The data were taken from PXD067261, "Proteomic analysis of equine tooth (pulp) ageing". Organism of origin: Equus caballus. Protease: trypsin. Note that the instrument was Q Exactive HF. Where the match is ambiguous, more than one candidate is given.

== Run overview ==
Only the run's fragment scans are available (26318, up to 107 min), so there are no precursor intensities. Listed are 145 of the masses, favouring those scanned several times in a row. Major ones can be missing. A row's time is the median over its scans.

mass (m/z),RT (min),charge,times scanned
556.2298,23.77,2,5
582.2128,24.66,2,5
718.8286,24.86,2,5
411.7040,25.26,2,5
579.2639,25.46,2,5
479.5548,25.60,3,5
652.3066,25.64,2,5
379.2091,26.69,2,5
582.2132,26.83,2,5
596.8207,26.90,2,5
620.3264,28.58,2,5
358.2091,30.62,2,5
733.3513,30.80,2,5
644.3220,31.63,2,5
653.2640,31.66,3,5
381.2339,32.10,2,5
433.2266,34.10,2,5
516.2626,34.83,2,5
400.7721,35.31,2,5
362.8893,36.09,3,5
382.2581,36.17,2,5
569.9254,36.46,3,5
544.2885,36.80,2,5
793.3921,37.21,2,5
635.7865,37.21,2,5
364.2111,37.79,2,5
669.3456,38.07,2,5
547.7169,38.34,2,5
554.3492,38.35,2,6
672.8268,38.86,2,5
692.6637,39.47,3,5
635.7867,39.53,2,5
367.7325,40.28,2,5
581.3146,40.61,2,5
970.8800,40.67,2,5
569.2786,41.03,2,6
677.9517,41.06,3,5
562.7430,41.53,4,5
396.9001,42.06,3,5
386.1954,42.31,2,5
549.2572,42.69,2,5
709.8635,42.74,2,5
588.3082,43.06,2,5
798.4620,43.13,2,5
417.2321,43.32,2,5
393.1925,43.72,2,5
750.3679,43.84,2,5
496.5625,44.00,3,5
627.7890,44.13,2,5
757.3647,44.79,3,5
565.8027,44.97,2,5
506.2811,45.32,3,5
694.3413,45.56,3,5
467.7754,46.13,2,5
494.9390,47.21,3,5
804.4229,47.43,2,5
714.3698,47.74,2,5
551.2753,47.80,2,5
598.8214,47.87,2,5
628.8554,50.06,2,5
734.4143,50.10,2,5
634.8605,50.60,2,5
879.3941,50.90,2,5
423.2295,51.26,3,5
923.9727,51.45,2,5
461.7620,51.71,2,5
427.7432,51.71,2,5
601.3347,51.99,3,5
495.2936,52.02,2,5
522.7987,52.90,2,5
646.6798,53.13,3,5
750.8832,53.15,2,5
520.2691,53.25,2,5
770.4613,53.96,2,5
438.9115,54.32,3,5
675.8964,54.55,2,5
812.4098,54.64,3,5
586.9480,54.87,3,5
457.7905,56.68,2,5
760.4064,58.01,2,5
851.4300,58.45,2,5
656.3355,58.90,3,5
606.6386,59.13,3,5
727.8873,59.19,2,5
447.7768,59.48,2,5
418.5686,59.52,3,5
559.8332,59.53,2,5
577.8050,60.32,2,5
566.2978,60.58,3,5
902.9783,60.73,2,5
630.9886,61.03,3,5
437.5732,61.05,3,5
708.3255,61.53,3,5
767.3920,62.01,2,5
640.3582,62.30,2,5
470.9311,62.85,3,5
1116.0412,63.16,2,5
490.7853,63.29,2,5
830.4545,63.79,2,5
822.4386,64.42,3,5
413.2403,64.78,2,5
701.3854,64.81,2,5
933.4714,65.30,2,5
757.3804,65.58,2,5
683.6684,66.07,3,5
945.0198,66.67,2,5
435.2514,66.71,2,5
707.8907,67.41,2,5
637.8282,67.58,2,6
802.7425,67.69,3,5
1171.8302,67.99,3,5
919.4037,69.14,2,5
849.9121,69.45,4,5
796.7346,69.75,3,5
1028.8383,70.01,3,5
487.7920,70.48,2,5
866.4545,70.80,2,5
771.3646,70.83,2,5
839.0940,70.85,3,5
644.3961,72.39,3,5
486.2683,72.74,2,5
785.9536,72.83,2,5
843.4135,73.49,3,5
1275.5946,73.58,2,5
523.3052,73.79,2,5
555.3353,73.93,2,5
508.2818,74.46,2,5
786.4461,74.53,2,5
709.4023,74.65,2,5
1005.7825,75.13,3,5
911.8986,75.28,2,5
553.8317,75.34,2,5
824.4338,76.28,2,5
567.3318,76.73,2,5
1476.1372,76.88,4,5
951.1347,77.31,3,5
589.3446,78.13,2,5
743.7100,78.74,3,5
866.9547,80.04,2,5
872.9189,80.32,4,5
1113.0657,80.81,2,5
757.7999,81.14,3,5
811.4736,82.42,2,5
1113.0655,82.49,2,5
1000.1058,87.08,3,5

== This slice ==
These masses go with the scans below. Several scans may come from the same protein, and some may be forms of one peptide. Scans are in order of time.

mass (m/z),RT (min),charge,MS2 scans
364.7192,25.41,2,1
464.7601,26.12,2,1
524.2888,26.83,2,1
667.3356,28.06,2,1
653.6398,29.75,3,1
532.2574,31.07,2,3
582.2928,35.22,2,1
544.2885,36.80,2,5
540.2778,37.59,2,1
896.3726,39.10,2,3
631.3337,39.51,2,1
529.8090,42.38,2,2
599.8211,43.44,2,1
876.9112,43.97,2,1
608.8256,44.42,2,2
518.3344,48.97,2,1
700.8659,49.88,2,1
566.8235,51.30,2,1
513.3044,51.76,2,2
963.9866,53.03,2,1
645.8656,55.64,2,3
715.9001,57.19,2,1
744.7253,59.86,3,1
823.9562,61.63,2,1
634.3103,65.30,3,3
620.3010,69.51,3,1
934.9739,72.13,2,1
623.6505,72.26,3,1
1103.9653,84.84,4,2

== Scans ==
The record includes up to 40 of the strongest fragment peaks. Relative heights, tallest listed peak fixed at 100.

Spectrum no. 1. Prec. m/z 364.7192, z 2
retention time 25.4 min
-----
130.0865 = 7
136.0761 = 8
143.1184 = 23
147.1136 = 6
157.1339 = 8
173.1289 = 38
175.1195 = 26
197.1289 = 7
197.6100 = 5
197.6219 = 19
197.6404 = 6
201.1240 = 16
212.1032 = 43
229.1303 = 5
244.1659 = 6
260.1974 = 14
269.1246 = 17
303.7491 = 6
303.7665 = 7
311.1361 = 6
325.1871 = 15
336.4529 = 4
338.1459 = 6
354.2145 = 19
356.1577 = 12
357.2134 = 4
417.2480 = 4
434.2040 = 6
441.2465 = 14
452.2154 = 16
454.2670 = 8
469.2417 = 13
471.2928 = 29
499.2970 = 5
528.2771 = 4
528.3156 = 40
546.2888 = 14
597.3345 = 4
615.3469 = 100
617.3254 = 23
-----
Possible sequences:
1) LSGPNLK	0.99
Explained peaks:
-----
130.0865 = 7 "y1-NH3"
136.0761 = 8 "?"
143.1184 = 23 "?"
147.1136 = 6 "y1"
157.1339 = 8 "?"
173.1289 = 38 "a2"
175.1195 = 26 "?"
197.1289 = 7 "?"
197.6100 = 5 "?"
197.6219 = 19 "?"
197.6404 = 6 "?"
201.1240 = 16 "b2"
212.1032 = 43 "int(PN)"
229.1303 = 5 "?"
244.1659 = 6 "?"
260.1974 = 14 "y2"
269.1246 = 17 "int(GPN)"
303.7491 = 6 "?"
303.7665 = 7 "?"
311.1361 = 6 "?"
325.1871 = 15 "int(PNL)"
336.4529 = 4 "?"
338.1459 = 6 "?"
354.2145 = 19 "?"
356.1577 = 12 "int(SGPN)"
357.2134 = 4 "y3-NH3"
417.2480 = 4 "?"
434.2040 = 6 "?"
441.2465 = 14 "a5"
452.2154 = 16 "b5-NH3"
454.2670 = 8 "y4-NH3"
469.2417 = 13 "b5"
471.2928 = 29 "y4"
499.2970 = 5 "?"
528.2771 = 4 "?"
528.3156 = 40 "y5"
546.2888 = 14 "?"
597.3345 = 4 "y6-H2O"
615.3469 = 100 "y6"
617.3254 = 23 "?"
-----

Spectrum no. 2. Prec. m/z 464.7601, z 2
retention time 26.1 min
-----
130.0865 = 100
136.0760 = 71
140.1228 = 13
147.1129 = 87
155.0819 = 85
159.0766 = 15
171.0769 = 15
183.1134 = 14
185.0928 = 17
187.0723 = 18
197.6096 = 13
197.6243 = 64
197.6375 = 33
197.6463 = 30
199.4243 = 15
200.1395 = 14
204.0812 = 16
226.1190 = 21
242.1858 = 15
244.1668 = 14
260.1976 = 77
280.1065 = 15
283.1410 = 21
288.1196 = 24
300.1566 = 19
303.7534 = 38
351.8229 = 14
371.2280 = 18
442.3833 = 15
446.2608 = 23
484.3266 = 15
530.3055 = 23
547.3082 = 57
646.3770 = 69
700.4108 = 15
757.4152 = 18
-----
Possible sequences:
1) GPQVTGELK	0.99
Explained peaks:
-----
130.0865 = 100 "y1-NH3"
136.0760 = 71 "?"
140.1228 = 13 "?"
147.1129 = 87 "y1"
155.0819 = 85 "b2"
159.0766 = 15 "int(TG)"
171.0769 = 15 "?"
183.1134 = 14 "?"
185.0928 = 17 "?"
187.0723 = 18 "int(GE)"
197.6096 = 13 "?"
197.6243 = 64 "?"
197.6375 = 33 "?"
197.6463 = 30 "?"
199.4243 = 15 "?"
200.1395 = 14 "?"
204.0812 = 16 "?"
226.1190 = 21 "int(PQ)"
242.1858 = 15 "y2-H2O"
244.1668 = 14 "?"
260.1976 = 77 "y2"
280.1065 = 15 "?"
283.1410 = 21 "b3"
288.1196 = 24 "int(TGE)"
300.1566 = 19 "int(GEL)"
303.7534 = 38 "?"
351.8229 = 14 "?"
371.2280 = 18 "y3-H2O"
442.3833 = 15 "?"
446.2608 = 23 "y4"
484.3266 = 15 "?"
530.3055 = 23 "?"
547.3082 = 57 "y5"
646.3770 = 69 "y6"
700.4108 = 15 "?"
757.4152 = 18 "y7-NH3"
-----

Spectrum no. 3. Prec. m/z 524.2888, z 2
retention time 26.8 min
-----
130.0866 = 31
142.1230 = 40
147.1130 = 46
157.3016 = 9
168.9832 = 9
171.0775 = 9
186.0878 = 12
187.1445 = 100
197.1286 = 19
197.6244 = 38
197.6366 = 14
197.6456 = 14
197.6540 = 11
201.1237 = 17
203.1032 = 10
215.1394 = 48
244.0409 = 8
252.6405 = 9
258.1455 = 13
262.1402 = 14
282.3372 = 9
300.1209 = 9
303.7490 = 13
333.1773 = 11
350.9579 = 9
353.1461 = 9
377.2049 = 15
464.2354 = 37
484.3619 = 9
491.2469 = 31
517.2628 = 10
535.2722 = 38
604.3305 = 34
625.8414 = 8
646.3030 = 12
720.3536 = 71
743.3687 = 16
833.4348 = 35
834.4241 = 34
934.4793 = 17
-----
Possible sequences:
1) ITIGQASTEK	0.99
Explained peaks:
-----
130.0866 = 31 "y1-NH3"
142.1230 = 40 "?"
147.1130 = 46 "y1"
157.3016 = 9 "?"
168.9832 = 9 "?"
171.0775 = 9 "?"
186.0878 = 12 "int(GQ)"
187.1445 = 100 "a2"
197.1286 = 19 "b2-H2O"
197.6244 = 38 "?"
197.6366 = 14 "?"
197.6456 = 14 "?"
197.6540 = 11 "?"
201.1237 = 17 "?"
203.1032 = 10 "?"
215.1394 = 48 "b2"
244.0409 = 8 "?"
252.6405 = 9 "?"
258.1455 = 13 "y2-H2O"
262.1402 = 14 "?"
282.3372 = 9 "?"
300.1209 = 9 "?"
303.7490 = 13 "?"
333.1773 = 11 "?"
350.9579 = 9 "?"
353.1461 = 9 "?"
377.2049 = 15 "y3"
464.2354 = 37 "y4"
484.3619 = 9 "?"
491.2469 = 31 "?"
517.2628 = 10 "y5-H2O"
535.2722 = 38 "y5"
604.3305 = 34 "?"
625.8414 = 8 "?"
646.3030 = 12 "y6-NH3"
720.3536 = 71 "y7"
743.3687 = 16 "?"
833.4348 = 35 "y8"
834.4241 = 34 "?"
934.4793 = 17 "y9"
-----

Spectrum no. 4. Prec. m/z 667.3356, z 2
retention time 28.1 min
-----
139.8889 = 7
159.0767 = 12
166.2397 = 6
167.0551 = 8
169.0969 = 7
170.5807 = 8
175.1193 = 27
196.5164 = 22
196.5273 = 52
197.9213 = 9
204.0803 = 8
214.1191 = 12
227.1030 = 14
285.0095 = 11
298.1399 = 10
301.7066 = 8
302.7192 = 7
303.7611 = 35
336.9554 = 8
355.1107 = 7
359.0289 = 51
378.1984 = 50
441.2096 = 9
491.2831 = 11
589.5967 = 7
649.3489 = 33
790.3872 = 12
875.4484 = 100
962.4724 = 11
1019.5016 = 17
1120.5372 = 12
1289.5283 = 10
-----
Possible sequences:
1) GGVTGSPEASISGSK	0.99
Explained peaks:
-----
139.8889 = 7 "?"
159.0767 = 12 "int(TG)"
166.2397 = 6 "?"
167.0551 = 8 "?"
169.0969 = 7 "?"
170.5807 = 8 "?"
175.1193 = 27 "?"
196.5164 = 22 "?"
196.5273 = 52 "?"
197.9213 = 9 "?"
204.0803 = 8 "?"
214.1191 = 12 "b3"
227.1030 = 14 "int(PE)"
285.0095 = 11 "?"
298.1399 = 10 "int(PEA)"
301.7066 = 8 "?"
302.7192 = 7 "?"
303.7611 = 35 "?"
336.9554 = 8 "?"
355.1107 = 7 "?"
359.0289 = 51 "?"
378.1984 = 50 "y4"
441.2096 = 9 "b6-H2O"
491.2831 = 11 "y5"
589.5967 = 7 "?"
649.3489 = 33 "y7"
790.3872 = 12 "?"
875.4484 = 100 "y9"
962.4724 = 11 "y10"
1019.5016 = 17 "y11"
1120.5372 = 12 "?"
1289.5283 = 10 "?"
-----

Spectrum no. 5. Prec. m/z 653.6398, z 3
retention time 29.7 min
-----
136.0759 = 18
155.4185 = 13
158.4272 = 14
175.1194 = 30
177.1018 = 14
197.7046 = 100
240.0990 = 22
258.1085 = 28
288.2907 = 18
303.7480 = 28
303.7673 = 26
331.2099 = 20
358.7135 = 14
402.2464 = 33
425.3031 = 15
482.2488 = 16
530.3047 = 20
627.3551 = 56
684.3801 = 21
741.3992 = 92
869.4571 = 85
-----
Possible sequences:
1) QAASC[+57.0215]VSEGAEGAGGPQAGVR	0.90
Explained peaks:
-----
136.0759 = 18 "?"
155.4185 = 13 "?"
158.4272 = 14 "?"
175.1194 = 30 "y1"
177.1018 = 14 "?"
197.7046 = 100 "?"
240.0990 = 22 "int(EGA-H2O)"
258.1085 = 28 "int(EGA)"
288.2907 = 18 "?"
303.7480 = 28 "?"
303.7673 = 26 "?"
331.2099 = 20 "y3"
358.7135 = 14 "?"
402.2464 = 33 "y4"
425.3031 = 15 "?"
482.2488 = 16 "?"
530.3047 = 20 "y5"
627.3551 = 56 "y6"
684.3801 = 21 "y7"
741.3992 = 92 "y8"
869.4571 = 85 "y10"
-----

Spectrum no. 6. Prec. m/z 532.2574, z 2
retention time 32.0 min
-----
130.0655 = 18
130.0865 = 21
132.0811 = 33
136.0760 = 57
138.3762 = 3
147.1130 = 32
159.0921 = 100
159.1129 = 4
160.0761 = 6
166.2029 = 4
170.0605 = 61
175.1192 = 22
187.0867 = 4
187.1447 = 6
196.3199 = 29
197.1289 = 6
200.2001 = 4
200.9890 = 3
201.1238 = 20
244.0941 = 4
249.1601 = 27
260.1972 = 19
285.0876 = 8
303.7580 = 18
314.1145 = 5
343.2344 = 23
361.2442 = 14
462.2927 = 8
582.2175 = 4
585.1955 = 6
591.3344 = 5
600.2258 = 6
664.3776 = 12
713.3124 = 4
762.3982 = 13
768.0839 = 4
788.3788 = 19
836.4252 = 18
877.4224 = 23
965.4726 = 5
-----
Possible sequences:
1) WDGNETTIK	0.99
Explained peaks:
-----
130.0655 = 18 "?"
130.0865 = 21 "y1-NH3"
132.0811 = 33 "?"
136.0760 = 57 "?"
138.3762 = 3 "?"
147.1130 = 32 "y1"
159.0921 = 100 "imm W"
159.1129 = 4 "?"
160.0761 = 6 "?"
166.2029 = 4 "?"
170.0605 = 61 "?"
175.1192 = 22 "?"
187.0867 = 4 "?"
187.1447 = 6 "?"
196.3199 = 29 "?"
197.1289 = 6 "?"
200.2001 = 4 "?"
200.9890 = 3 "?"
201.1238 = 20 "?"
244.0941 = 4 "?"
249.1601 = 27 "?"
260.1972 = 19 "y2"
285.0876 = 8 "?"
303.7580 = 18 "?"
314.1145 = 5 "?"
343.2344 = 23 "y3-H2O"
361.2442 = 14 "y3"
462.2927 = 8 "y4"
582.2175 = 4 "?"
585.1955 = 6 "b5-NH3"
591.3344 = 5 "y5"
600.2258 = 6 "?"
664.3776 = 12 "?"
713.3124 = 4 "?"
762.3982 = 13 "y7"
768.0839 = 4 "?"
788.3788 = 19 "?"
836.4252 = 18 "?"
877.4224 = 23 "y8"
965.4726 = 5 "?"
-----

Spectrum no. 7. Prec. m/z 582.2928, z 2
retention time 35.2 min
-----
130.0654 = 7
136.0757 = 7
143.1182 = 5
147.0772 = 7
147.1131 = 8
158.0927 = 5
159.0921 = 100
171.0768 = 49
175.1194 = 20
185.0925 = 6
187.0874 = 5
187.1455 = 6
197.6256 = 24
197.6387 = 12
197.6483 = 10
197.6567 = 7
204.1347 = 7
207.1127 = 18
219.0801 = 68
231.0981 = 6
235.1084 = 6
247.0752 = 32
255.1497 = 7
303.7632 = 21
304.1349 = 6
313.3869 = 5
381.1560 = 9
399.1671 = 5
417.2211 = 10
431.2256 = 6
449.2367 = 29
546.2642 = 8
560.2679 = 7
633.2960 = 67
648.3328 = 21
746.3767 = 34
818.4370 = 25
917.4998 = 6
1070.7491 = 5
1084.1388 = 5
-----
Possible sequences:
1) DMVGIAQTGSGK	0.99
Explained peaks:
-----
130.0654 = 7 "?"
136.0757 = 7 "?"
143.1182 = 5 "?"
147.0772 = 7 "?"
147.1131 = 8 "y1"
158.0927 = 5 "?"
159.0921 = 100 "?"
171.0768 = 49 "?"
175.1194 = 20 "?"
185.0925 = 6 "?"
187.0874 = 5 "?"
187.1455 = 6 "?"
197.6256 = 24 "?"
197.6387 = 12 "?"
197.6483 = 10 "?"
197.6567 = 7 "?"
204.1347 = 7 "y2"
207.1127 = 18 "?"
219.0801 = 68 "a2"
231.0981 = 6 "?"
235.1084 = 6 "?"
247.0752 = 32 "b2"
255.1497 = 7 "?"
303.7632 = 21 "?"
304.1349 = 6 "?"
313.3869 = 5 "?"
381.1560 = 9 "?"
399.1671 = 5 "?"
417.2211 = 10 "?"
431.2256 = 6 "y5-H2O"
449.2367 = 29 "y5"
546.2642 = 8 "?"
560.2679 = 7 "y6-NH3"
633.2960 = 67 "?"
648.3328 = 21 "y7"
746.3767 = 34 "?"
818.4370 = 25 "y9"
917.4998 = 6 "y10"
1070.7491 = 5 "?"
1084.1388 = 5 "?"
-----

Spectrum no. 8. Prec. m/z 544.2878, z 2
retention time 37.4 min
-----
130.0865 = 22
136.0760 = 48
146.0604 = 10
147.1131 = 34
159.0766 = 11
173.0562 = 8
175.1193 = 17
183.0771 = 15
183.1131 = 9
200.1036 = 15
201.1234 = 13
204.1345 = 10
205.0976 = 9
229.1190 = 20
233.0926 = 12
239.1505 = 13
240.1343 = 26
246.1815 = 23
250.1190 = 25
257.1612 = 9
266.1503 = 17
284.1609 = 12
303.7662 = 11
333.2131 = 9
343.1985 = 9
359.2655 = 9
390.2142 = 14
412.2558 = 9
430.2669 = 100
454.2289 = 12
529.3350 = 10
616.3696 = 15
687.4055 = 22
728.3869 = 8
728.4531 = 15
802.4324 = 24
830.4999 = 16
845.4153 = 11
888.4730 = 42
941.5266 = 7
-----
Possible sequences:
1) GDLDASVPSVK	0.99
Explained peaks:
-----
130.0865 = 22 "y1-NH3"
136.0760 = 48 "?"
146.0604 = 10 "?"
147.1131 = 34 "y1"
159.0766 = 11 "?"
173.0562 = 8 "b2"
175.1193 = 17 "?"
183.0771 = 15 "?"
183.1131 = 9 "?"
200.1036 = 15 "?"
201.1234 = 13 "?"
204.1345 = 10 "?"
205.0976 = 9 "?"
229.1190 = 20 "?"
233.0926 = 12 "?"
239.1505 = 13 "?"
240.1343 = 26 "?"
246.1815 = 23 "y2"
250.1190 = 25 "?"
257.1612 = 9 "?"
266.1503 = 17 "int(SVP-H2O)"
284.1609 = 12 "int(SVP)"
303.7662 = 11 "?"
333.2131 = 9 "y3"
343.1985 = 9 "?"
359.2655 = 9 "?"
390.2142 = 14 "?"
412.2558 = 9 "y4-H2O"
430.2669 = 100 "y4"
454.2289 = 12 "?"
529.3350 = 10 "y5"
616.3696 = 15 "y6"
687.4055 = 22 "y7"
728.3869 = 8 "?"
728.4531 = 15 "?"
802.4324 = 24 "y8"
830.4999 = 16 "?"
845.4153 = 11 "?"
888.4730 = 42 "?"
941.5266 = 7 "?"
-----

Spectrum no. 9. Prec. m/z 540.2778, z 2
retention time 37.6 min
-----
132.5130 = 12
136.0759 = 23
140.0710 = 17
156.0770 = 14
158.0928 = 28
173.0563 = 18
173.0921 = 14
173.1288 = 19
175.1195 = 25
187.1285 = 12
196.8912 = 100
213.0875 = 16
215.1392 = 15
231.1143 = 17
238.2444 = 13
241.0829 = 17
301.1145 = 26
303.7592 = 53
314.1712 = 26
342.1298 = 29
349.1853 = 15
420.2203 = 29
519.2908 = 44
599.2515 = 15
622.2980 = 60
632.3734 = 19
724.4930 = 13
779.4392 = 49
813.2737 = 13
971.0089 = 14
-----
Possible sequences:
1) GDQFLVGTSR	0.99
Explained peaks:
-----
132.5130 = 12 "?"
136.0759 = 23 "?"
140.0710 = 17 "?"
156.0770 = 14 "?"
158.0928 = 28 "y1-NH3"
173.0563 = 18 "b2"
173.0921 = 14 "?"
173.1288 = 19 "?"
175.1195 = 25 "y1"
187.1285 = 12 "?"
196.8912 = 100 "?"
213.0875 = 16 "?"
215.1392 = 15 "?"
231.1143 = 17 "?"
238.2444 = 13 "?"
241.0829 = 17 "?"
301.1145 = 26 "b3"
303.7592 = 53 "?"
314.1712 = 26 "?"
342.1298 = 29 "?"
349.1853 = 15 "?"
420.2203 = 29 "y4"
519.2908 = 44 "y5"
599.2515 = 15 "?"
622.2980 = 60 "?"
632.3734 = 19 "y6"
724.4930 = 13 "?"
779.4392 = 49 "y7"
813.2737 = 13 "?"
971.0089 = 14 "?"
-----

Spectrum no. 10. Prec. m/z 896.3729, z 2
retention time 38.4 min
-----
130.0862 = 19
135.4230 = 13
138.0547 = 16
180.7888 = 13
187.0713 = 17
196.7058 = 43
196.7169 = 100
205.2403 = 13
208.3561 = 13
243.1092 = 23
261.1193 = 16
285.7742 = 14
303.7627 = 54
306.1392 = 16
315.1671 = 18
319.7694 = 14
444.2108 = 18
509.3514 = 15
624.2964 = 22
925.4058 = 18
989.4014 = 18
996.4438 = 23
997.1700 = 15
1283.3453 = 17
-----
Possible sequences:
1) ADGQSC[+57.0215]LASM[+15.9949]MYQEGK	0.40
2) ADGQSC[+57.0215]LASMM[+15.9949]YQEGK	0.20
3) other	0.40
Localization is not certain.
Explained peaks for the first candidate:
-----
130.0862 = 19 "y1-NH3"
135.4230 = 13 "?"
138.0547 = 16 "?"
180.7888 = 13 "?"
187.0713 = 17 "b2"
196.7058 = 43 "?"
196.7169 = 100 "?"
205.2403 = 13 "?"
208.3561 = 13 "?"
243.1092 = 23 "?"
261.1193 = 16 "?"
285.7742 = 14 "?"
303.7627 = 54 "?"
306.1392 = 16 "?"
315.1671 = 18 "y3-H2O"
319.7694 = 14 "?"
444.2108 = 18 "y4-NH3"
509.3514 = 15 "?"
624.2964 = 22 "y5"
925.4058 = 18 "y8-CH4SO"
989.4014 = 18 "y8"
996.4438 = 23 "y9-CH4SO"
997.1700 = 15 "?"
1283.3453 = 17 "?"
-----

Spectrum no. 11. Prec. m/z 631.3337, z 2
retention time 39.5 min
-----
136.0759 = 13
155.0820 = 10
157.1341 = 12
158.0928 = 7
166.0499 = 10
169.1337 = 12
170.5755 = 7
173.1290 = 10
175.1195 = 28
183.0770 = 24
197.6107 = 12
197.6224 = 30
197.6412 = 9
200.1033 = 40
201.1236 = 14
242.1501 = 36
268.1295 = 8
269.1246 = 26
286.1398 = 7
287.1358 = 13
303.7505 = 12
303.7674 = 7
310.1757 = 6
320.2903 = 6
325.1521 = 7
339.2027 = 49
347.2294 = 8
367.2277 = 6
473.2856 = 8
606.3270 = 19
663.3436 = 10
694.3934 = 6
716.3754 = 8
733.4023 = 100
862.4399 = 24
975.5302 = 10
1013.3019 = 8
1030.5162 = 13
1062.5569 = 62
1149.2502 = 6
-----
Possible sequences:
1) AQSLEPYGAGLR	0.99
Explained peaks:
-----
136.0759 = 13 "imm Y"
155.0820 = 10 "?"
157.1341 = 12 "?"
158.0928 = 7 "y1-NH3"
166.0499 = 10 "?"
169.1337 = 12 "?"
170.5755 = 7 "?"
173.1290 = 10 "int(SL-CO)"
175.1195 = 28 "y1"
183.0770 = 24 "b2-NH3"
197.6107 = 12 "?"
197.6224 = 30 "?"
197.6412 = 9 "?"
200.1033 = 40 "b2"
201.1236 = 14 "int(SL)"
242.1501 = 36 "int(AGL)"
268.1295 = 8 "?"
269.1246 = 26 "b3-H2O"
286.1398 = 7 "?"
287.1358 = 13 "b3"
303.7505 = 12 "?"
303.7674 = 7 "?"
310.1757 = 6 "?"
320.2903 = 6 "?"
325.1521 = 7 "?"
339.2027 = 49 "?"
347.2294 = 8 "?"
367.2277 = 6 "?"
473.2856 = 8 "y5"
606.3270 = 19 "?"
663.3436 = 10 "?"
694.3934 = 6 "?"
716.3754 = 8 "y7-NH3"
733.4023 = 100 "y7"
862.4399 = 24 "y8"
975.5302 = 10 "y9"
1013.3019 = 8 "?"
1030.5162 = 13 "?"
1062.5569 = 62 "y10"
1149.2502 = 6 "?"
-----

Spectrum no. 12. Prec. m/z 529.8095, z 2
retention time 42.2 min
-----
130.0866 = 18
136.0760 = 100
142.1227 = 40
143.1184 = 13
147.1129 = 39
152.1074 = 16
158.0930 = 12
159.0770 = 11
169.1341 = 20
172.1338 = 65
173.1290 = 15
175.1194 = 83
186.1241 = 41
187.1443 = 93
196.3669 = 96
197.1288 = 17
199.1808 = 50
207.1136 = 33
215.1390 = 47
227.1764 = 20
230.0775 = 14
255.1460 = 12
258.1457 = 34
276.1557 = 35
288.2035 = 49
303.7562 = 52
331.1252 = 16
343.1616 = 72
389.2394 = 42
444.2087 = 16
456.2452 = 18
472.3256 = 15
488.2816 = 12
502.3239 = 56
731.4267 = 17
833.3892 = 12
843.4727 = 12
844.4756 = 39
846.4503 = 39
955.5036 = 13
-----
Possible sequences:
1) LTNDILLEK	0.99
Explained peaks:
-----
130.0866 = 18 "y1-NH3"
136.0760 = 100 "?"
142.1227 = 40 "?"
143.1184 = 13 "?"
147.1129 = 39 "y1"
152.1074 = 16 "?"
158.0930 = 12 "?"
159.0770 = 11 "?"
169.1341 = 20 "?"
172.1338 = 65 "?"
173.1290 = 15 "?"
175.1194 = 83 "?"
186.1241 = 41 "?"
187.1443 = 93 "a2"
196.3669 = 96 "?"
197.1288 = 17 "b2-H2O"
199.1808 = 50 "?"
207.1136 = 33 "?"
215.1390 = 47 "b2"
227.1764 = 20 "?"
230.0775 = 14 "?"
255.1460 = 12 "?"
258.1457 = 34 "y2-H2O"
276.1557 = 35 "y2"
288.2035 = 49 "?"
303.7562 = 52 "?"
331.1252 = 16 "int(TND)"
343.1616 = 72 "int(NDI)"
389.2394 = 42 "y3"
444.2087 = 16 "b4"
456.2452 = 18 "int(NDIL)"
472.3256 = 15 "?"
488.2816 = 12 "?"
502.3239 = 56 "y4"
731.4267 = 17 "?"
833.3892 = 12 "?"
843.4727 = 12 "?"
844.4756 = 39 "y7"
846.4503 = 39 "?"
955.5036 = 13 "?"
-----

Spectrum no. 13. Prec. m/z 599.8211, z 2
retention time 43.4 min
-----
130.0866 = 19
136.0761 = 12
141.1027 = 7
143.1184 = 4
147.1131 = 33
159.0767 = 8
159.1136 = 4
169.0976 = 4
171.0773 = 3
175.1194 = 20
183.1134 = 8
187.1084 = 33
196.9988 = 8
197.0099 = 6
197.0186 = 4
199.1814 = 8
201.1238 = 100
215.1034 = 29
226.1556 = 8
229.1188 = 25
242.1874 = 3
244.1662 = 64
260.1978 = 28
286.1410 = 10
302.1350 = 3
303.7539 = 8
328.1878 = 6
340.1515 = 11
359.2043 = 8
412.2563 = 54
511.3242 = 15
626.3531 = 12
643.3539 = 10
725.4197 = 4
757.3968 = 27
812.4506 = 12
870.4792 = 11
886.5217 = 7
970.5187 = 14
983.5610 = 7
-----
Possible sequences:
1) DLGTSVDVPAPK	0.99
Explained peaks:
-----
130.0866 = 19 "y1-NH3"
136.0761 = 12 "?"
141.1027 = 7 "int(PA-CO)"
143.1184 = 4 "?"
147.1131 = 33 "y1"
159.0767 = 8 "int(GT)"
159.1136 = 4 "int(SV-CO)"
169.0976 = 4 "int(PA)"
171.0773 = 3 "?"
175.1194 = 20 "?"
183.1134 = 8 "?"
187.1084 = 33 "int(SV)"
196.9988 = 8 "?"
197.0099 = 6 "?"
197.0186 = 4 "?"
199.1814 = 8 "?"
201.1238 = 100 "a2"
215.1034 = 29 "int(VD)"
226.1556 = 8 "y2-H2O"
229.1188 = 25 "b2"
242.1874 = 3 "?"
244.1662 = 64 "y2"
260.1978 = 28 "?"
286.1410 = 10 "b3"
302.1350 = 3 "int(SVD)"
303.7539 = 8 "?"
328.1878 = 6 "?"
340.1515 = 11 "?"
359.2043 = 8 "?"
412.2563 = 54 "y4"
511.3242 = 15 "y5"
626.3531 = 12 "y6"
643.3539 = 10 "?"
725.4197 = 4 "y7"
757.3968 = 27 "?"
812.4506 = 12 "y8"
870.4792 = 11 "?"
886.5217 = 7 "?"
970.5187 = 14 "y10"
983.5610 = 7 "?"
-----

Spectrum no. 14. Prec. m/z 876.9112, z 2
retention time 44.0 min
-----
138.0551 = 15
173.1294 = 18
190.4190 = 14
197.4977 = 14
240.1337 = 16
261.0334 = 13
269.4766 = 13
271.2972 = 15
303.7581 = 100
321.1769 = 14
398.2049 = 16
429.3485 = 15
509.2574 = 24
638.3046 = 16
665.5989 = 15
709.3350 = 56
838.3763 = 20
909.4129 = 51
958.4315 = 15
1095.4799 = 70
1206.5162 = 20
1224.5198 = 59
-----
Possible sequences:
1) ASLGSLEGEAEAETSSSK	0.90
Explained peaks:
-----
138.0551 = 15 "?"
173.1294 = 18 "?"
190.4190 = 14 "?"
197.4977 = 14 "?"
240.1337 = 16 "?"
261.0334 = 13 "?"
269.4766 = 13 "?"
271.2972 = 15 "?"
303.7581 = 100 "?"
321.1769 = 14 "y3"
398.2049 = 16 "b5-H2O"
429.3485 = 15 "?"
509.2574 = 24 "y5"
638.3046 = 16 "y6"
665.5989 = 15 "?"
709.3350 = 56 "y7"
838.3763 = 20 "y8"
909.4129 = 51 "y9"
958.4315 = 15 "?"
1095.4799 = 70 "y11"
1206.5162 = 20 "y12-H2O"
1224.5198 = 59 "y12"
-----

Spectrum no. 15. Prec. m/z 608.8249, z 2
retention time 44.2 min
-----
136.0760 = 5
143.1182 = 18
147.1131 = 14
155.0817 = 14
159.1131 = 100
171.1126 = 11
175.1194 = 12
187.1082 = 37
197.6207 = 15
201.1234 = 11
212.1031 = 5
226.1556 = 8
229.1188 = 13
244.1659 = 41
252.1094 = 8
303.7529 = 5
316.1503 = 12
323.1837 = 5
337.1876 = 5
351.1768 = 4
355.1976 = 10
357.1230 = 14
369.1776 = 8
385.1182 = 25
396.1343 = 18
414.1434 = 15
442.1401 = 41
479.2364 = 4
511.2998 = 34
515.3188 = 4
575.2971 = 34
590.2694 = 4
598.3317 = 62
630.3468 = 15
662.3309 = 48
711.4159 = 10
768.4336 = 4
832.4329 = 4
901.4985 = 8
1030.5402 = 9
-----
Possible sequences:
1) SVEASLDASLPK	0.99
Explained peaks:
-----
136.0760 = 5 "?"
143.1182 = 18 "?"
147.1131 = 14 "y1"
155.0817 = 14 "?"
159.1131 = 100 "a2"
171.1126 = 11 "?"
175.1194 = 12 "?"
187.1082 = 37 "b2"
197.6207 = 15 "?"
201.1234 = 11 "?"
212.1031 = 5 "?"
226.1556 = 8 "y2-H2O"
229.1188 = 13 "?"
244.1659 = 41 "y2"
252.1094 = 8 "?"
303.7529 = 5 "?"
316.1503 = 12 "b3"
323.1837 = 5 "?"
337.1876 = 5 "?"
351.1768 = 4 "?"
355.1976 = 10 "?"
357.1230 = 14 "?"
369.1776 = 8 "b4-H2O"
385.1182 = 25 "?"
396.1343 = 18 "?"
414.1434 = 15 "?"
442.1401 = 41 "?"
479.2364 = 4 "?"
511.2998 = 34 "?"
515.3188 = 4 "y5"
575.2971 = 34 "?"
590.2694 = 4 "?"
598.3317 = 62 "?"
630.3468 = 15 "y6"
662.3309 = 48 "?"
711.4159 = 10 "?"
768.4336 = 4 "?"
832.4329 = 4 "?"
901.4985 = 8 "y9"
1030.5402 = 9 "y10"
-----

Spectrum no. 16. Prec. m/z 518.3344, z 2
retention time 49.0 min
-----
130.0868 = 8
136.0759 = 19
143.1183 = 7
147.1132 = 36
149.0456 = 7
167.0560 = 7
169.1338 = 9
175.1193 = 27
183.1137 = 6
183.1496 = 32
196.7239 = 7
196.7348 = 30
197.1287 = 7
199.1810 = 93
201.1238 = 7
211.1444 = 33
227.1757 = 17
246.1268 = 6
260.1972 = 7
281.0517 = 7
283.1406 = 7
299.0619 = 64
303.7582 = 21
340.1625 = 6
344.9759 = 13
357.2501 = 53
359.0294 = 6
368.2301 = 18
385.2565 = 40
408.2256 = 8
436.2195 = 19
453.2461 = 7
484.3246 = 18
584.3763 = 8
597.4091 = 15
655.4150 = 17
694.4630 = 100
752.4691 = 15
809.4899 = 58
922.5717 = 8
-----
Possible sequences:
1) ILGPANLPLK	0.99
Explained peaks:
-----
130.0868 = 8 "y1-NH3"
136.0759 = 19 "?"
143.1183 = 7 "?"
147.1132 = 36 "y1"
149.0456 = 7 "?"
167.0560 = 7 "?"
169.1338 = 9 "?"
175.1193 = 27 "?"
183.1137 = 6 "?"
183.1496 = 32 "?"
196.7239 = 7 "?"
196.7348 = 30 "?"
197.1287 = 7 "?"
199.1810 = 93 "a2"
201.1238 = 7 "?"
211.1444 = 33 "?"
227.1757 = 17 "b2"
246.1268 = 6 "?"
260.1972 = 7 "y2"
281.0517 = 7 "?"
283.1406 = 7 "int(PAN)"
299.0619 = 64 "?"
303.7582 = 21 "?"
340.1625 = 6 "int(GPAN)"
344.9759 = 13 "?"
357.2501 = 53 "y3"
359.0294 = 6 "?"
368.2301 = 18 "?"
385.2565 = 40 "?"
408.2256 = 8 "?"
436.2195 = 19 "?"
453.2461 = 7 "?"
484.3246 = 18 "?"
584.3763 = 8 "y5"
597.4091 = 15 "?"
655.4150 = 17 "y6"
694.4630 = 100 "?"
752.4691 = 15 "y7"
809.4899 = 58 "y8"
922.5717 = 8 "y9"
-----

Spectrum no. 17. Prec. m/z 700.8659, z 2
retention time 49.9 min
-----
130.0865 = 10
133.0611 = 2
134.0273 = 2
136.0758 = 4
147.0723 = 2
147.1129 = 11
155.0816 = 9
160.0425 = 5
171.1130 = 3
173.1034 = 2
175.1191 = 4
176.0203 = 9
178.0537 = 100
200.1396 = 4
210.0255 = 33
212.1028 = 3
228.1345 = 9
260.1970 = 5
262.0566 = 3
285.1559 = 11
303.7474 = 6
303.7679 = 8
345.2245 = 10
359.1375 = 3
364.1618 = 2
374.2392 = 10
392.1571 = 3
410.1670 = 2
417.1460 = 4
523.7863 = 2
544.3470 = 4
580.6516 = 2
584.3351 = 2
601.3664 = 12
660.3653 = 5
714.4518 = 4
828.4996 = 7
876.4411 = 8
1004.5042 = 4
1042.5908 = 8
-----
Possible sequences:
1) GPGM[+15.9949]DVNLGGLNLK	0.99
Explained peaks:
-----
130.0865 = 10 "y1-NH3"
133.0611 = 2 "?"
134.0273 = 2 "?"
136.0758 = 4 "?"
147.0723 = 2 "?"
147.1129 = 11 "y1"
155.0816 = 9 "b2"
160.0425 = 5 "?"
171.1130 = 3 "?"
173.1034 = 2 "?"
175.1191 = 4 "?"
176.0203 = 9 "?"
178.0537 = 100 "?"
200.1396 = 4 "?"
210.0255 = 33 "?"
212.1028 = 3 "b3"
228.1345 = 9 "int(LGG)"
260.1970 = 5 "y2"
262.0566 = 3 "?"
285.1559 = 11 "?"
303.7474 = 6 "?"
303.7679 = 8 "?"
345.2245 = 10 "?"
359.1375 = 3 "b4"
364.1618 = 2 "?"
374.2392 = 10 "y3"
392.1571 = 3 "?"
410.1670 = 2 "b5-CH4SO"
417.1460 = 4 "int(PGM[+15.9949]D)"
523.7863 = 2 "?"
544.3470 = 4 "y5"
580.6516 = 2 "?"
584.3351 = 2 "y6-NH3"
601.3664 = 12 "y6"
660.3653 = 5 "?"
714.4518 = 4 "y7"
828.4996 = 7 "y8"
876.4411 = 8 "?"
1004.5042 = 4 "?"
1042.5908 = 8 "y10"
-----
Probably co-isolated: IGNLQTDLSDGLR, 2+, precursor 701.37. Ions: b2 171.1130 | y1 175.1191 | b3 285.1559 | y3 345.2245 | y6 660.3653 | y8 876.4411 | y9 1004.5042

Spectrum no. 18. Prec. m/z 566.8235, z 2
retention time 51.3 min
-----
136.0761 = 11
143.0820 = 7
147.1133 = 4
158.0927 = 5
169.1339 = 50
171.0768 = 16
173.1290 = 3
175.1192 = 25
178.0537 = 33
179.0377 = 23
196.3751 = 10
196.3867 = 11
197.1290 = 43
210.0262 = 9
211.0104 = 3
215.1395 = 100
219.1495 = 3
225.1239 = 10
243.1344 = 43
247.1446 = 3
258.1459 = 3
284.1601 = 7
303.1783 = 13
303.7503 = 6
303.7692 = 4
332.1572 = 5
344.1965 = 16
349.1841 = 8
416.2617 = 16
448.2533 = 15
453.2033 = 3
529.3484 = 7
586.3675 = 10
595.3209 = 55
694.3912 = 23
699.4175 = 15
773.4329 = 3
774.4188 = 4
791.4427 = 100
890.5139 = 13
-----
Possible sequences:
1) ELVSSKVSGAR	0.45
2) other	0.55
Explained peaks:
-----
136.0761 = 11 "?"
143.0820 = 7 "?"
147.1133 = 4 "?"
158.0927 = 5 "y1-NH3"
169.1339 = 50 "?"
171.0768 = 16 "?"
173.1290 = 3 "?"
175.1192 = 25 "y1"
178.0537 = 33 "?"
179.0377 = 23 "?"
196.3751 = 10 "?"
196.3867 = 11 "?"
197.1290 = 43 "?"
210.0262 = 9 "?"
211.0104 = 3 "?"
215.1395 = 100 "a2"
219.1495 = 3 "?"
225.1239 = 10 "b2-H2O"
243.1344 = 43 "b2"
247.1446 = 3 "?"
258.1459 = 3 "?"
284.1601 = 7 "?"
303.1783 = 13 "y3"
303.7503 = 6 "?"
303.7692 = 4 "?"
332.1572 = 5 "?"
344.1965 = 16 "y7-NH3^2+"
349.1841 = 8 "?"
416.2617 = 16 "?"
448.2533 = 15 "?"
453.2033 = 3 "?"
529.3484 = 7 "?"
586.3675 = 10 "?"
595.3209 = 55 "?"
694.3912 = 23 "?"
699.4175 = 15 "?"
773.4329 = 3 "y8-H2O"
774.4188 = 4 "y8-NH3"
791.4427 = 100 "y8"
890.5139 = 13 "y9"
-----

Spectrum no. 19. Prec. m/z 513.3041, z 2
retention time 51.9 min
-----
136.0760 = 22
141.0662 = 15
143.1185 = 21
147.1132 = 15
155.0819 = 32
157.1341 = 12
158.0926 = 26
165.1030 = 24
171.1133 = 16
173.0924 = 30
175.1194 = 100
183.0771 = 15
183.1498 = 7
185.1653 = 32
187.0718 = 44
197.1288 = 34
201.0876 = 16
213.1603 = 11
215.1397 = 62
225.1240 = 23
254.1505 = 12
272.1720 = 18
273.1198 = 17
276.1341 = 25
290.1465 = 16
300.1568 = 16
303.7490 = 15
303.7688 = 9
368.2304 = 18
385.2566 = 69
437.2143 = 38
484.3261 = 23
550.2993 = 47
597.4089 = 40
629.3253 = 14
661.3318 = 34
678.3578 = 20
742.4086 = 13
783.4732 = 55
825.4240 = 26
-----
Possible sequences:
1) ELGELVPLR	0.99
Explained peaks:
-----
136.0760 = 22 "?"
141.0662 = 15 "?"
143.1185 = 21 "?"
147.1132 = 15 "?"
155.0819 = 32 "?"
157.1341 = 12 "?"
158.0926 = 26 "y1-NH3"
165.1030 = 24 "?"
171.1133 = 16 "?"
173.0924 = 30 "?"
175.1194 = 100 "y1"
183.0771 = 15 "?"
183.1498 = 7 "?"
185.1653 = 32 "?"
187.0718 = 44 "?"
197.1288 = 34 "?"
201.0876 = 16 "?"
213.1603 = 11 "?"
215.1397 = 62 "a2"
225.1240 = 23 "b2-H2O"
254.1505 = 12 "?"
272.1720 = 18 "?"
273.1198 = 17 "?"
276.1341 = 25 "?"
290.1465 = 16 "?"
300.1568 = 16 "b3"
303.7490 = 15 "?"
303.7688 = 9 "?"
368.2304 = 18 "y3-NH3"
385.2566 = 69 "y3"
437.2143 = 38 "?"
484.3261 = 23 "y4"
550.2993 = 47 "?"
597.4089 = 40 "y5"
629.3253 = 14 "?"
661.3318 = 34 "?"
678.3578 = 20 "?"
742.4086 = 13 "?"
783.4732 = 55 "y7"
825.4240 = 26 "?"
-----

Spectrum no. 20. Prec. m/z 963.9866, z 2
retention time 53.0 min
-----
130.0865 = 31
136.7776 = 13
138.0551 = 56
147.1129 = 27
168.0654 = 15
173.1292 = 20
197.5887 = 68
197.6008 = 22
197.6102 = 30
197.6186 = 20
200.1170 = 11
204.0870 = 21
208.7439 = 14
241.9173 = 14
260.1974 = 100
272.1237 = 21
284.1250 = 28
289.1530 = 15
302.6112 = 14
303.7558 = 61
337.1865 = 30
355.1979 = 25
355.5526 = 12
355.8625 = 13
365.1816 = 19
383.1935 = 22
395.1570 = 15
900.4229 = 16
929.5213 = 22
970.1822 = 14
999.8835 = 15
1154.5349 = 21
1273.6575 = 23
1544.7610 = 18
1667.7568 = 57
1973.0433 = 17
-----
Possible sequences:
1) [-17.0265]-QATVGDVNTERPGMLDLK	0.90
Explained peaks:
-----
130.0865 = 31 "y1-NH3"
136.7776 = 13 "?"
138.0551 = 56 "?"
147.1129 = 27 "y1"
168.0654 = 15 "?"
173.1292 = 20 "?"
197.5887 = 68 "?"
197.6008 = 22 "?"
197.6102 = 30 "?"
197.6186 = 20 "?"
200.1170 = 11 "?"
204.0870 = 21 "?"
208.7439 = 14 "?"
241.9173 = 14 "?"
260.1974 = 100 "y2"
272.1237 = 21 "int(VGD)"
284.1250 = 28 "b3"
289.1530 = 15 "?"
302.6112 = 14 "?"
303.7558 = 61 "?"
337.1865 = 30 "?"
355.1979 = 25 "a4"
355.5526 = 12 "?"
355.8625 = 13 "?"
365.1816 = 19 "b4-H2O"
383.1935 = 22 "b4"
395.1570 = 15 "?"
900.4229 = 16 "?"
929.5213 = 22 "y8"
970.1822 = 14 "?"
999.8835 = 15 "?"
1154.5349 = 21 "b11"
1273.6575 = 23 "y11"
1544.7610 = 18 "y14"
1667.7568 = 57 "b16"
1973.0433 = 17 "?"
-----

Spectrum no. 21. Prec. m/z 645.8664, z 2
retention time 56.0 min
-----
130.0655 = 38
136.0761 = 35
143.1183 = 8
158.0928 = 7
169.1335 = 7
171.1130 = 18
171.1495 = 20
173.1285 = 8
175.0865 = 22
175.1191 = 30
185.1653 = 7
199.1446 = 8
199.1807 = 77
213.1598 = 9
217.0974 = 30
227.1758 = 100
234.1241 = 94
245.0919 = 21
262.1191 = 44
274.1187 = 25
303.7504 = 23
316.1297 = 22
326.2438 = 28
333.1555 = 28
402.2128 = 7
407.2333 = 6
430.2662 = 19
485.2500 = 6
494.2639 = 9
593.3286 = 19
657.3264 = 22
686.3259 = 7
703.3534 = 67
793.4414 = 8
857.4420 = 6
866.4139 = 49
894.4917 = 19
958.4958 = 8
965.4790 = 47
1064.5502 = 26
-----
Possible sequences:
1) LIVHQRMHTR	0.90
Explained peaks:
-----
130.0655 = 38 "?"
136.0761 = 35 "?"
143.1183 = 8 "?"
158.0928 = 7 "y1-NH3"
169.1335 = 7 "?"
171.1130 = 18 "?"
171.1495 = 20 "?"
173.1285 = 8 "?"
175.0865 = 22 "?"
175.1191 = 30 "y1"
185.1653 = 7 "?"
199.1446 = 8 "?"
199.1807 = 77 "a2"
213.1598 = 9 "?"
217.0974 = 30 "?"
227.1758 = 100 "b2"
234.1241 = 94 "?"
245.0919 = 21 "?"
262.1191 = 44 "?"
274.1187 = 25 "?"
303.7504 = 23 "?"
316.1297 = 22 "?"
326.2438 = 28 "b3"
333.1555 = 28 "?"
402.2128 = 7 "?"
407.2333 = 6 "?"
430.2662 = 19 "?"
485.2500 = 6 "?"
494.2639 = 9 "?"
593.3286 = 19 "?"
657.3264 = 22 "?"
686.3259 = 7 "?"
703.3534 = 67 "?"
793.4414 = 8 "?"
857.4420 = 6 "?"
866.4139 = 49 "?"
894.4917 = 19 "?"
958.4958 = 8 "?"
965.4790 = 47 "y7"
1064.5502 = 26 "y8"
-----
Probably co-isolated: NFATSLYSM[+15.9949]IK, 2+, precursor 645.82. Ions: b2 262.1191 | b3 333.1555 | y3 407.2333 | y4 494.2639 | y5 657.3264 | y7 857.4420 | y8 958.4958

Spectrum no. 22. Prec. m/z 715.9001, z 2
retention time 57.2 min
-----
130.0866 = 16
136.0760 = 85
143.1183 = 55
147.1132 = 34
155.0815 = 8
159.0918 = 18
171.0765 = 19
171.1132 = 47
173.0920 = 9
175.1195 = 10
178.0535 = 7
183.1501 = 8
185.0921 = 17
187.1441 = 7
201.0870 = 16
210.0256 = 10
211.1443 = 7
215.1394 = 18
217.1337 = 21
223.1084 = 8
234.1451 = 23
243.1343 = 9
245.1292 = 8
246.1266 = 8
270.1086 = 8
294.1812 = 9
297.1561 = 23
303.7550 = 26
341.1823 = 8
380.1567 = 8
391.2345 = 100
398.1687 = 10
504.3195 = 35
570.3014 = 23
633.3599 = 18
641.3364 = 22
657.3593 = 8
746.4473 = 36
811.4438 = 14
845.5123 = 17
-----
Possible sequences:
1) VAEGTQVIELPFK	0.99
Explained peaks:
-----
130.0866 = 16 "y1-NH3"
136.0760 = 85 "?"
143.1183 = 55 "a2"
147.1132 = 34 "y1"
155.0815 = 8 "?"
159.0918 = 18 "?"
171.0765 = 19 "?"
171.1132 = 47 "b2"
173.0920 = 9 "int(AE-CO)"
175.1195 = 10 "?"
178.0535 = 7 "?"
183.1501 = 8 "int(LP-CO)"
185.0921 = 17 "?"
187.1441 = 7 "?"
201.0870 = 16 "int(AE)"
210.0256 = 10 "?"
211.1443 = 7 "int(LP)"
215.1394 = 18 "int(IE-CO)"
217.1337 = 21 "int(PF-CO)"
223.1084 = 8 "?"
234.1451 = 23 "?"
243.1343 = 9 "int(IE)"
245.1292 = 8 "int(PF)"
246.1266 = 8 "?"
270.1086 = 8 "?"
294.1812 = 9 "y2"
297.1561 = 23 "?"
303.7550 = 26 "?"
341.1823 = 8 "?"
380.1567 = 8 "?"
391.2345 = 100 "y3"
398.1687 = 10 "?"
504.3195 = 35 "y4"
570.3014 = 23 "?"
633.3599 = 18 "y5"
641.3364 = 22 "?"
657.3593 = 8 "y12-H2O^2+"
746.4473 = 36 "y6"
811.4438 = 14 "?"
845.5123 = 17 "y7"
-----

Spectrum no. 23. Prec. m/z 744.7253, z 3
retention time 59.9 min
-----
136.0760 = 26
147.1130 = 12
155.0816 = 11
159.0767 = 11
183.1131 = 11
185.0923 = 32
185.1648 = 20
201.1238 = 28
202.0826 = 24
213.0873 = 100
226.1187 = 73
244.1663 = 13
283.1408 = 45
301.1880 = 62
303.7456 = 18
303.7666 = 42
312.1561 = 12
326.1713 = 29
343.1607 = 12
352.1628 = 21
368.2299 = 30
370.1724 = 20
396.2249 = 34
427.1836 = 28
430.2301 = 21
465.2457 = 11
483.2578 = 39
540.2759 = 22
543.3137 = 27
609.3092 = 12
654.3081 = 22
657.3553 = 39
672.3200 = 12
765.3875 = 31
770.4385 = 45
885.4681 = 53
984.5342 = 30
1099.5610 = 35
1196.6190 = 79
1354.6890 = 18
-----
Possible sequences:
1) GPQISGPQISAPDVDLNLEGPK	0.99
Explained peaks:
-----
136.0760 = 26 "?"
147.1130 = 12 "y1"
155.0816 = 11 "b2"
159.0767 = 11 "int(SA)"
183.1131 = 11 "int(IS-H2O)"
185.0923 = 32 "int(PD-CO)"
185.1648 = 20 "?"
201.1238 = 28 "int(IS)"
202.0826 = 24 "?"
213.0873 = 100 "int(PD)"
226.1187 = 73 "int(PQ)"
244.1663 = 13 "y2"
283.1408 = 45 "b3"
301.1880 = 62 "y3"
303.7456 = 18 "?"
303.7666 = 42 "?"
312.1561 = 12 "int(PDV)"
326.1713 = 29 "?"
343.1607 = 12 "int(DLN)"
352.1628 = 21 "?"
368.2299 = 30 "a4"
370.1724 = 20 "int(SGPQ)"
396.2249 = 34 "b4"
427.1836 = 28 "int(PDVD)"
430.2301 = 21 "y4"
465.2457 = 11 "b5-H2O"
483.2578 = 39 "b5"
540.2759 = 22 "b6"
543.3137 = 27 "y5"
609.3092 = 12 "?"
654.3081 = 22 "int(PDVDLN)"
657.3553 = 39 "y6"
672.3200 = 12 "?"
765.3875 = 31 "b8"
770.4385 = 45 "y7"
885.4681 = 53 "y8"
984.5342 = 30 "y9"
1099.5610 = 35 "y10"
1196.6190 = 79 "y11"
1354.6890 = 18 "y13"
-----

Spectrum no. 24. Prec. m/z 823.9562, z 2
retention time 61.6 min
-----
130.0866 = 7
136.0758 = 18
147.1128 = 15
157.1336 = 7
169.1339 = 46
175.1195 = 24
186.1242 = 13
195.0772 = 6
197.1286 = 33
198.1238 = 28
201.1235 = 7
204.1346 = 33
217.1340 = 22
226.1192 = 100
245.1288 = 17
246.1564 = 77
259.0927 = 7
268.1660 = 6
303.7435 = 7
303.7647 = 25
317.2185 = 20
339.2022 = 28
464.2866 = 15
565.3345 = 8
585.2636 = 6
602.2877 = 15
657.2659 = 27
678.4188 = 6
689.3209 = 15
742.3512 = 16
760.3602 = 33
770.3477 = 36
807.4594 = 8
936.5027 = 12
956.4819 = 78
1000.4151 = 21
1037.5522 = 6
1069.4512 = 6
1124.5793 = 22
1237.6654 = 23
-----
Possible sequences:
1) IAPQLSTEELTFLGK	0.99
Explained peaks:
-----
130.0866 = 7 "y1-NH3"
136.0758 = 18 "?"
147.1128 = 15 "y1"
157.1336 = 7 "a2"
169.1339 = 46 "?"
175.1195 = 24 "?"
186.1242 = 13 "y2-H2O"
195.0772 = 6 "?"
197.1286 = 33 "?"
198.1238 = 28 "?"
201.1235 = 7 "?"
204.1346 = 33 "y2"
217.1340 = 22 "?"
226.1192 = 100 "?"
245.1288 = 17 "?"
246.1564 = 77 "?"
259.0927 = 7 "?"
268.1660 = 6 "?"
303.7435 = 7 "?"
303.7647 = 25 "?"
317.2185 = 20 "y3"
339.2022 = 28 "int(PQL)"
464.2866 = 15 "y4"
565.3345 = 8 "y5"
585.2636 = 6 "?"
602.2877 = 15 "?"
657.2659 = 27 "?"
678.4188 = 6 "y6"
689.3209 = 15 "?"
742.3512 = 16 "?"
760.3602 = 33 "?"
770.3477 = 36 "?"
807.4594 = 8 "y7"
936.5027 = 12 "y8"
956.4819 = 78 "?"
1000.4151 = 21 "?"
1037.5522 = 6 "y9"
1069.4512 = 6 "?"
1124.5793 = 22 "y10"
1237.6654 = 23 "y11"
-----
Probably co-isolated: FNEEHIPDSPFVVPVASPSGDAR, 3+, precursor 823.07. Ions: y1 175.1195 | y2 246.1564 | y6 602.2877 | b5 657.2659 | y7 689.3209 | y8 760.3602 | b6 770.3477 | y10 956.4819 | b9 1069.4512

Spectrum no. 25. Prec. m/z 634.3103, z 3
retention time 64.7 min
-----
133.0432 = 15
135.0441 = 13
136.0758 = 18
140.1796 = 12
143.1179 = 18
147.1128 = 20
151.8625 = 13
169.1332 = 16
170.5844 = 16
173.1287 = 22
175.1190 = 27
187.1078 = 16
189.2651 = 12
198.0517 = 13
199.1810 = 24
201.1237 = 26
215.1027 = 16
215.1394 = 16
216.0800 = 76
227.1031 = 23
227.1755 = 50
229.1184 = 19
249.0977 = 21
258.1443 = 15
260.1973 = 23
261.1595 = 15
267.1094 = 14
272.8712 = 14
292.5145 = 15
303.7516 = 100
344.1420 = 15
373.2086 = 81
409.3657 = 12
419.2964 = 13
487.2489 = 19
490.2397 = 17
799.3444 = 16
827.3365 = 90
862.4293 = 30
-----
Possible sequences:
1) EHLQDM[+15.9949]GLVDLFNPEK	0.90
Explained peaks:
-----
133.0432 = 15 "?"
135.0441 = 13 "?"
136.0758 = 18 "?"
140.1796 = 12 "?"
143.1179 = 18 "?"
147.1128 = 20 "y1"
151.8625 = 13 "?"
169.1332 = 16 "?"
170.5844 = 16 "?"
173.1287 = 22 "?"
175.1190 = 27 "?"
187.1078 = 16 "y3^2+"
189.2651 = 12 "?"
198.0517 = 13 "?"
199.1810 = 24 "?"
201.1237 = 26 "?"
215.1027 = 16 "?"
215.1394 = 16 "?"
216.0800 = 76 "?"
227.1031 = 23 "?"
227.1755 = 50 "?"
229.1184 = 19 "?"
249.0977 = 21 "b2-H2O"
258.1443 = 15 "y2-H2O"
260.1973 = 23 "?"
261.1595 = 15 "?"
267.1094 = 14 "b2"
272.8712 = 14 "?"
292.5145 = 15 "?"
303.7516 = 100 "?"
344.1420 = 15 "?"
373.2086 = 81 "y3"
409.3657 = 12 "?"
419.2964 = 13 "?"
487.2489 = 19 "y4"
490.2397 = 17 "b4-H2O"
799.3444 = 16 "a7"
827.3365 = 90 "b7"
862.4293 = 30 "y7"
-----

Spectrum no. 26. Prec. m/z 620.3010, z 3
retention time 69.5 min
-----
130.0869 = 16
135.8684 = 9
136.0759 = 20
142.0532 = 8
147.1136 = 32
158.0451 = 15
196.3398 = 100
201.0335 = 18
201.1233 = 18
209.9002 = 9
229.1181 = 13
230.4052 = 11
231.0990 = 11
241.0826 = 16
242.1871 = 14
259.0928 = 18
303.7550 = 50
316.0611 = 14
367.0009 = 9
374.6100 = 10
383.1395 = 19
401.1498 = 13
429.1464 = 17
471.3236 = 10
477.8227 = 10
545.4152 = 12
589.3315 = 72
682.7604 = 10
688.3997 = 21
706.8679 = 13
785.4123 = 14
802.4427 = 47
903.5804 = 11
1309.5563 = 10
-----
Possible sequences:
1) C[+39.9949]GDLEEELKNVTNNLK	0.40
2) other	0.60
Explained peaks:
-----
130.0869 = 16 "y1-NH3"
135.8684 = 9 "?"
136.0759 = 20 "?"
142.0532 = 8 "?"
147.1136 = 32 "y1"
158.0451 = 15 "?"
196.3398 = 100 "?"
201.0335 = 18 "b2"
201.1233 = 18 "?"
209.9002 = 9 "?"
229.1181 = 13 "?"
230.4052 = 11 "?"
231.0990 = 11 "?"
241.0826 = 16 "?"
242.1871 = 14 "y2-H2O"
259.0928 = 18 "?"
303.7550 = 50 "?"
316.0611 = 14 "b3"
367.0009 = 9 "?"
374.6100 = 10 "?"
383.1395 = 19 "?"
401.1498 = 13 "a4"
429.1464 = 17 "b4"
471.3236 = 10 "?"
477.8227 = 10 "?"
545.4152 = 12 "?"
589.3315 = 72 "y5"
682.7604 = 10 "?"
688.3997 = 21 "y6"
706.8679 = 13 "y12-H2O^2+"
785.4123 = 14 "y7-NH3"
802.4427 = 47 "y7"
903.5804 = 11 "?"
1309.5563 = 10 "?"
-----

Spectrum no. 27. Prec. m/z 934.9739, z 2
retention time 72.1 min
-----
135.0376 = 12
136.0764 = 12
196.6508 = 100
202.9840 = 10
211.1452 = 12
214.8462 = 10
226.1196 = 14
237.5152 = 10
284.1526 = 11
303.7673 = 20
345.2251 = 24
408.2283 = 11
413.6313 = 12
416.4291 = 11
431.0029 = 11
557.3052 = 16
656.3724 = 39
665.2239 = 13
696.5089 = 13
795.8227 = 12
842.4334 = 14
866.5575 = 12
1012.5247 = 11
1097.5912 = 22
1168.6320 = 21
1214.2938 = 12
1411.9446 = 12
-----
Possible sequences:
1) ADGSDAALAAALADVPDLGR	0.90
Explained peaks:
-----
135.0376 = 12 "?"
136.0764 = 12 "?"
196.6508 = 100 "?"
202.9840 = 10 "?"
211.1452 = 12 "?"
214.8462 = 10 "?"
226.1196 = 14 "?"
237.5152 = 10 "?"
284.1526 = 11 "?"
303.7673 = 20 "?"
345.2251 = 24 "y3"
408.2283 = 11 "?"
413.6313 = 12 "?"
416.4291 = 11 "?"
431.0029 = 11 "?"
557.3052 = 16 "y5"
656.3724 = 39 "y6"
665.2239 = 13 "?"
696.5089 = 13 "?"
795.8227 = 12 "?"
842.4334 = 14 "y8"
866.5575 = 12 "?"
1012.5247 = 11 "?"
1097.5912 = 22 "y11"
1168.6320 = 21 "y12"
1214.2938 = 12 "?"
1411.9446 = 12 "?"
-----

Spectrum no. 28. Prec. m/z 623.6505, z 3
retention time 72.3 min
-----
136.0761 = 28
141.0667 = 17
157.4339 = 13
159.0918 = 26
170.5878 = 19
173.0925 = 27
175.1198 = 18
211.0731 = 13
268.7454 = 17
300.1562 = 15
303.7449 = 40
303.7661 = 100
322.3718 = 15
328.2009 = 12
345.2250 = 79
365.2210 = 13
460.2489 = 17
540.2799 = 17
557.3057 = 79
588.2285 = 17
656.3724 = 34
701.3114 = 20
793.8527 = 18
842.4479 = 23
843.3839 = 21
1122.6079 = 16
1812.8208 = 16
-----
Same neutral mass as scan 27, at another charge and at about the same time. The peaks in common include that scan's y3, y5, y6 and y8.
Possible sequences:
1) ADGSDAALAAALADVPDLGR	0.90
Explained peaks:
-----
136.0761 = 28 "?"
141.0667 = 17 "?"
157.4339 = 13 "?"
159.0918 = 26 "?"
170.5878 = 19 "?"
173.0925 = 27 "?"
175.1198 = 18 "y1"
211.0731 = 13 "?"
268.7454 = 17 "?"
300.1562 = 15 "int(LAD)"
303.7449 = 40 "?"
303.7661 = 100 "?"
322.3718 = 15 "?"
328.2009 = 12 "y3-NH3"
345.2250 = 79 "y3"
365.2210 = 13 "?"
460.2489 = 17 "y4"
540.2799 = 17 "y5-NH3"
557.3057 = 79 "y5"
588.2285 = 17 "b7"
656.3724 = 34 "y6"
701.3114 = 20 "b8"
793.8527 = 18 "?"
842.4479 = 23 "y8"
843.3839 = 21 "b10"
1122.6079 = 16 "?"
1812.8208 = 16 "?"
-----

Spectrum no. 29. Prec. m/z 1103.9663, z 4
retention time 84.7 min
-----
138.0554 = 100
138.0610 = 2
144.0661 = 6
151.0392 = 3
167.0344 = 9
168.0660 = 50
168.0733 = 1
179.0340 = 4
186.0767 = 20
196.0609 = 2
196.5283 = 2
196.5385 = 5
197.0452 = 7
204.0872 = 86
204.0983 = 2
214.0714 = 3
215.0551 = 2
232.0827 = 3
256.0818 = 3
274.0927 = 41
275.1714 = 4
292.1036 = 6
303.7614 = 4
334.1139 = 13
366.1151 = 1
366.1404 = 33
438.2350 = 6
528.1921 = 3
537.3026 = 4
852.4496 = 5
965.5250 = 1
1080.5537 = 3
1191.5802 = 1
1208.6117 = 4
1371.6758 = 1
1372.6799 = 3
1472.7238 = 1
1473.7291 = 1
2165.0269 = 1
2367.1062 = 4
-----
Possible sequences: unknown

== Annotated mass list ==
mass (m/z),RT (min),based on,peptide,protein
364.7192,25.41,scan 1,LSGPNLK,AHNAK
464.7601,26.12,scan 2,GPQVTGELK,AHNAK
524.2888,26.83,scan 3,ITIGQASTEK,MTHFD1
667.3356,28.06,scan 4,GGVTGSPEASISGSK,AHNAK
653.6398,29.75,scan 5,QAASC[+57.0215]VSEGAEGAGGPQAGVR,KANK2
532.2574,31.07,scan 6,WDGNETTIK,PMP2
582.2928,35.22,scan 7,DMVGIAQTGSGK,DDX17
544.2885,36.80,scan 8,GDLDASVPSVK,AHNAK
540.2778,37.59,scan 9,GDQFLVGTSR,EML4
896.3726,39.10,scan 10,ADGQSC[+57.0215]LASM[+15.9949]MYQEGK (only a guess),"SERPINC1, if the peptide is right"
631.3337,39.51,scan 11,AQSLEPYGAGLR,KANK2
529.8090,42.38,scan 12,LTNDILLEK,AFM
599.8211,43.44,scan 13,DLGTSVDVPAPK,AHNAK nucleoprotein 2 (A0A5F5PN84)
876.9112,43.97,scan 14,ASLGSLEGEAEAETSSSK,AHNAK
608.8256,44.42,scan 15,SVEASLDASLPK,AHNAK nucleoprotein 2 (A0A5F5PN84)
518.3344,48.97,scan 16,ILGPANLPLK,ACE
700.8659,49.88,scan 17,GPGM[+15.9949]DVNLGGLNLK,AHNAK
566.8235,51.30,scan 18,ELVSSKVSGAR (only a guess),"PLIN3, if the peptide is right"
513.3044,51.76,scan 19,ELGELVPLR,NUMA1
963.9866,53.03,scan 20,[-17.0265]-QATVGDVNTERPGMLDLK,DBI
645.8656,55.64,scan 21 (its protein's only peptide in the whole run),LIVHQRMHTR,ZNF268 (rests on one peptide)
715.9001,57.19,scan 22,VAEGTQVIELPFK,SERPINC1
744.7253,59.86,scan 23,GPQISGPQISAPDVDLNLEGPK,AHNAK
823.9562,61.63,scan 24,IAPQLSTEELTFLGK,AFM
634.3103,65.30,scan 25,EHLQDM[+15.9949]GLVDLFNPEK,SERPINC1
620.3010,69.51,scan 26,C[+39.9949]GDLEEELKNVTNNLK (only a guess),"TPM4, if the peptide is right"
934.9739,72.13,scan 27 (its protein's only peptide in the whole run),ADGSDAALAAALADVPDLGR,GBE1 (rests on one peptide)
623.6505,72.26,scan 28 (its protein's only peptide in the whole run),ADGSDAALAAALADVPDLGR,GBE1 (rests on one peptide)
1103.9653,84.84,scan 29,no label,-

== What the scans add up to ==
- Scans 1, 2, 4, 8, 14, 17 and 23: 7 peptides of AHNAK nucleoprotein (AHNAK, A0A3Q2HJF2). These scans cover residues 4888-4894, 5302-5312, 5415-5459, 5721-5735 and 5743-5760 of its 5885 residues.
- Scans 5 and 11: 2 peptides of KN motif and ankyrin repeat domain-containing protein 2 (KANK2, A0A3Q2L1H9). These scans cover residues 320-331 and 424-444 of its 815 residues.
- Scans 12 and 24: 2 peptides of Afamin (AFM, F7B3I5). These scans cover residues 89-97 and 438-452 of its 604 residues.
- Scans 13 and 15: 2 peptides of AHNAK nucleoprotein 2 (A0A5F5PN84). These scans cover residues 17-28 and 185-196 of its 2061 residues.
- Scans 22 and 25: 2 peptides of Antithrombin-III (SERPINC1, A0A9L0S3J2). These scans cover residues 357-369 and 427-442 of its 524 residues. Scan 10 may belong here too.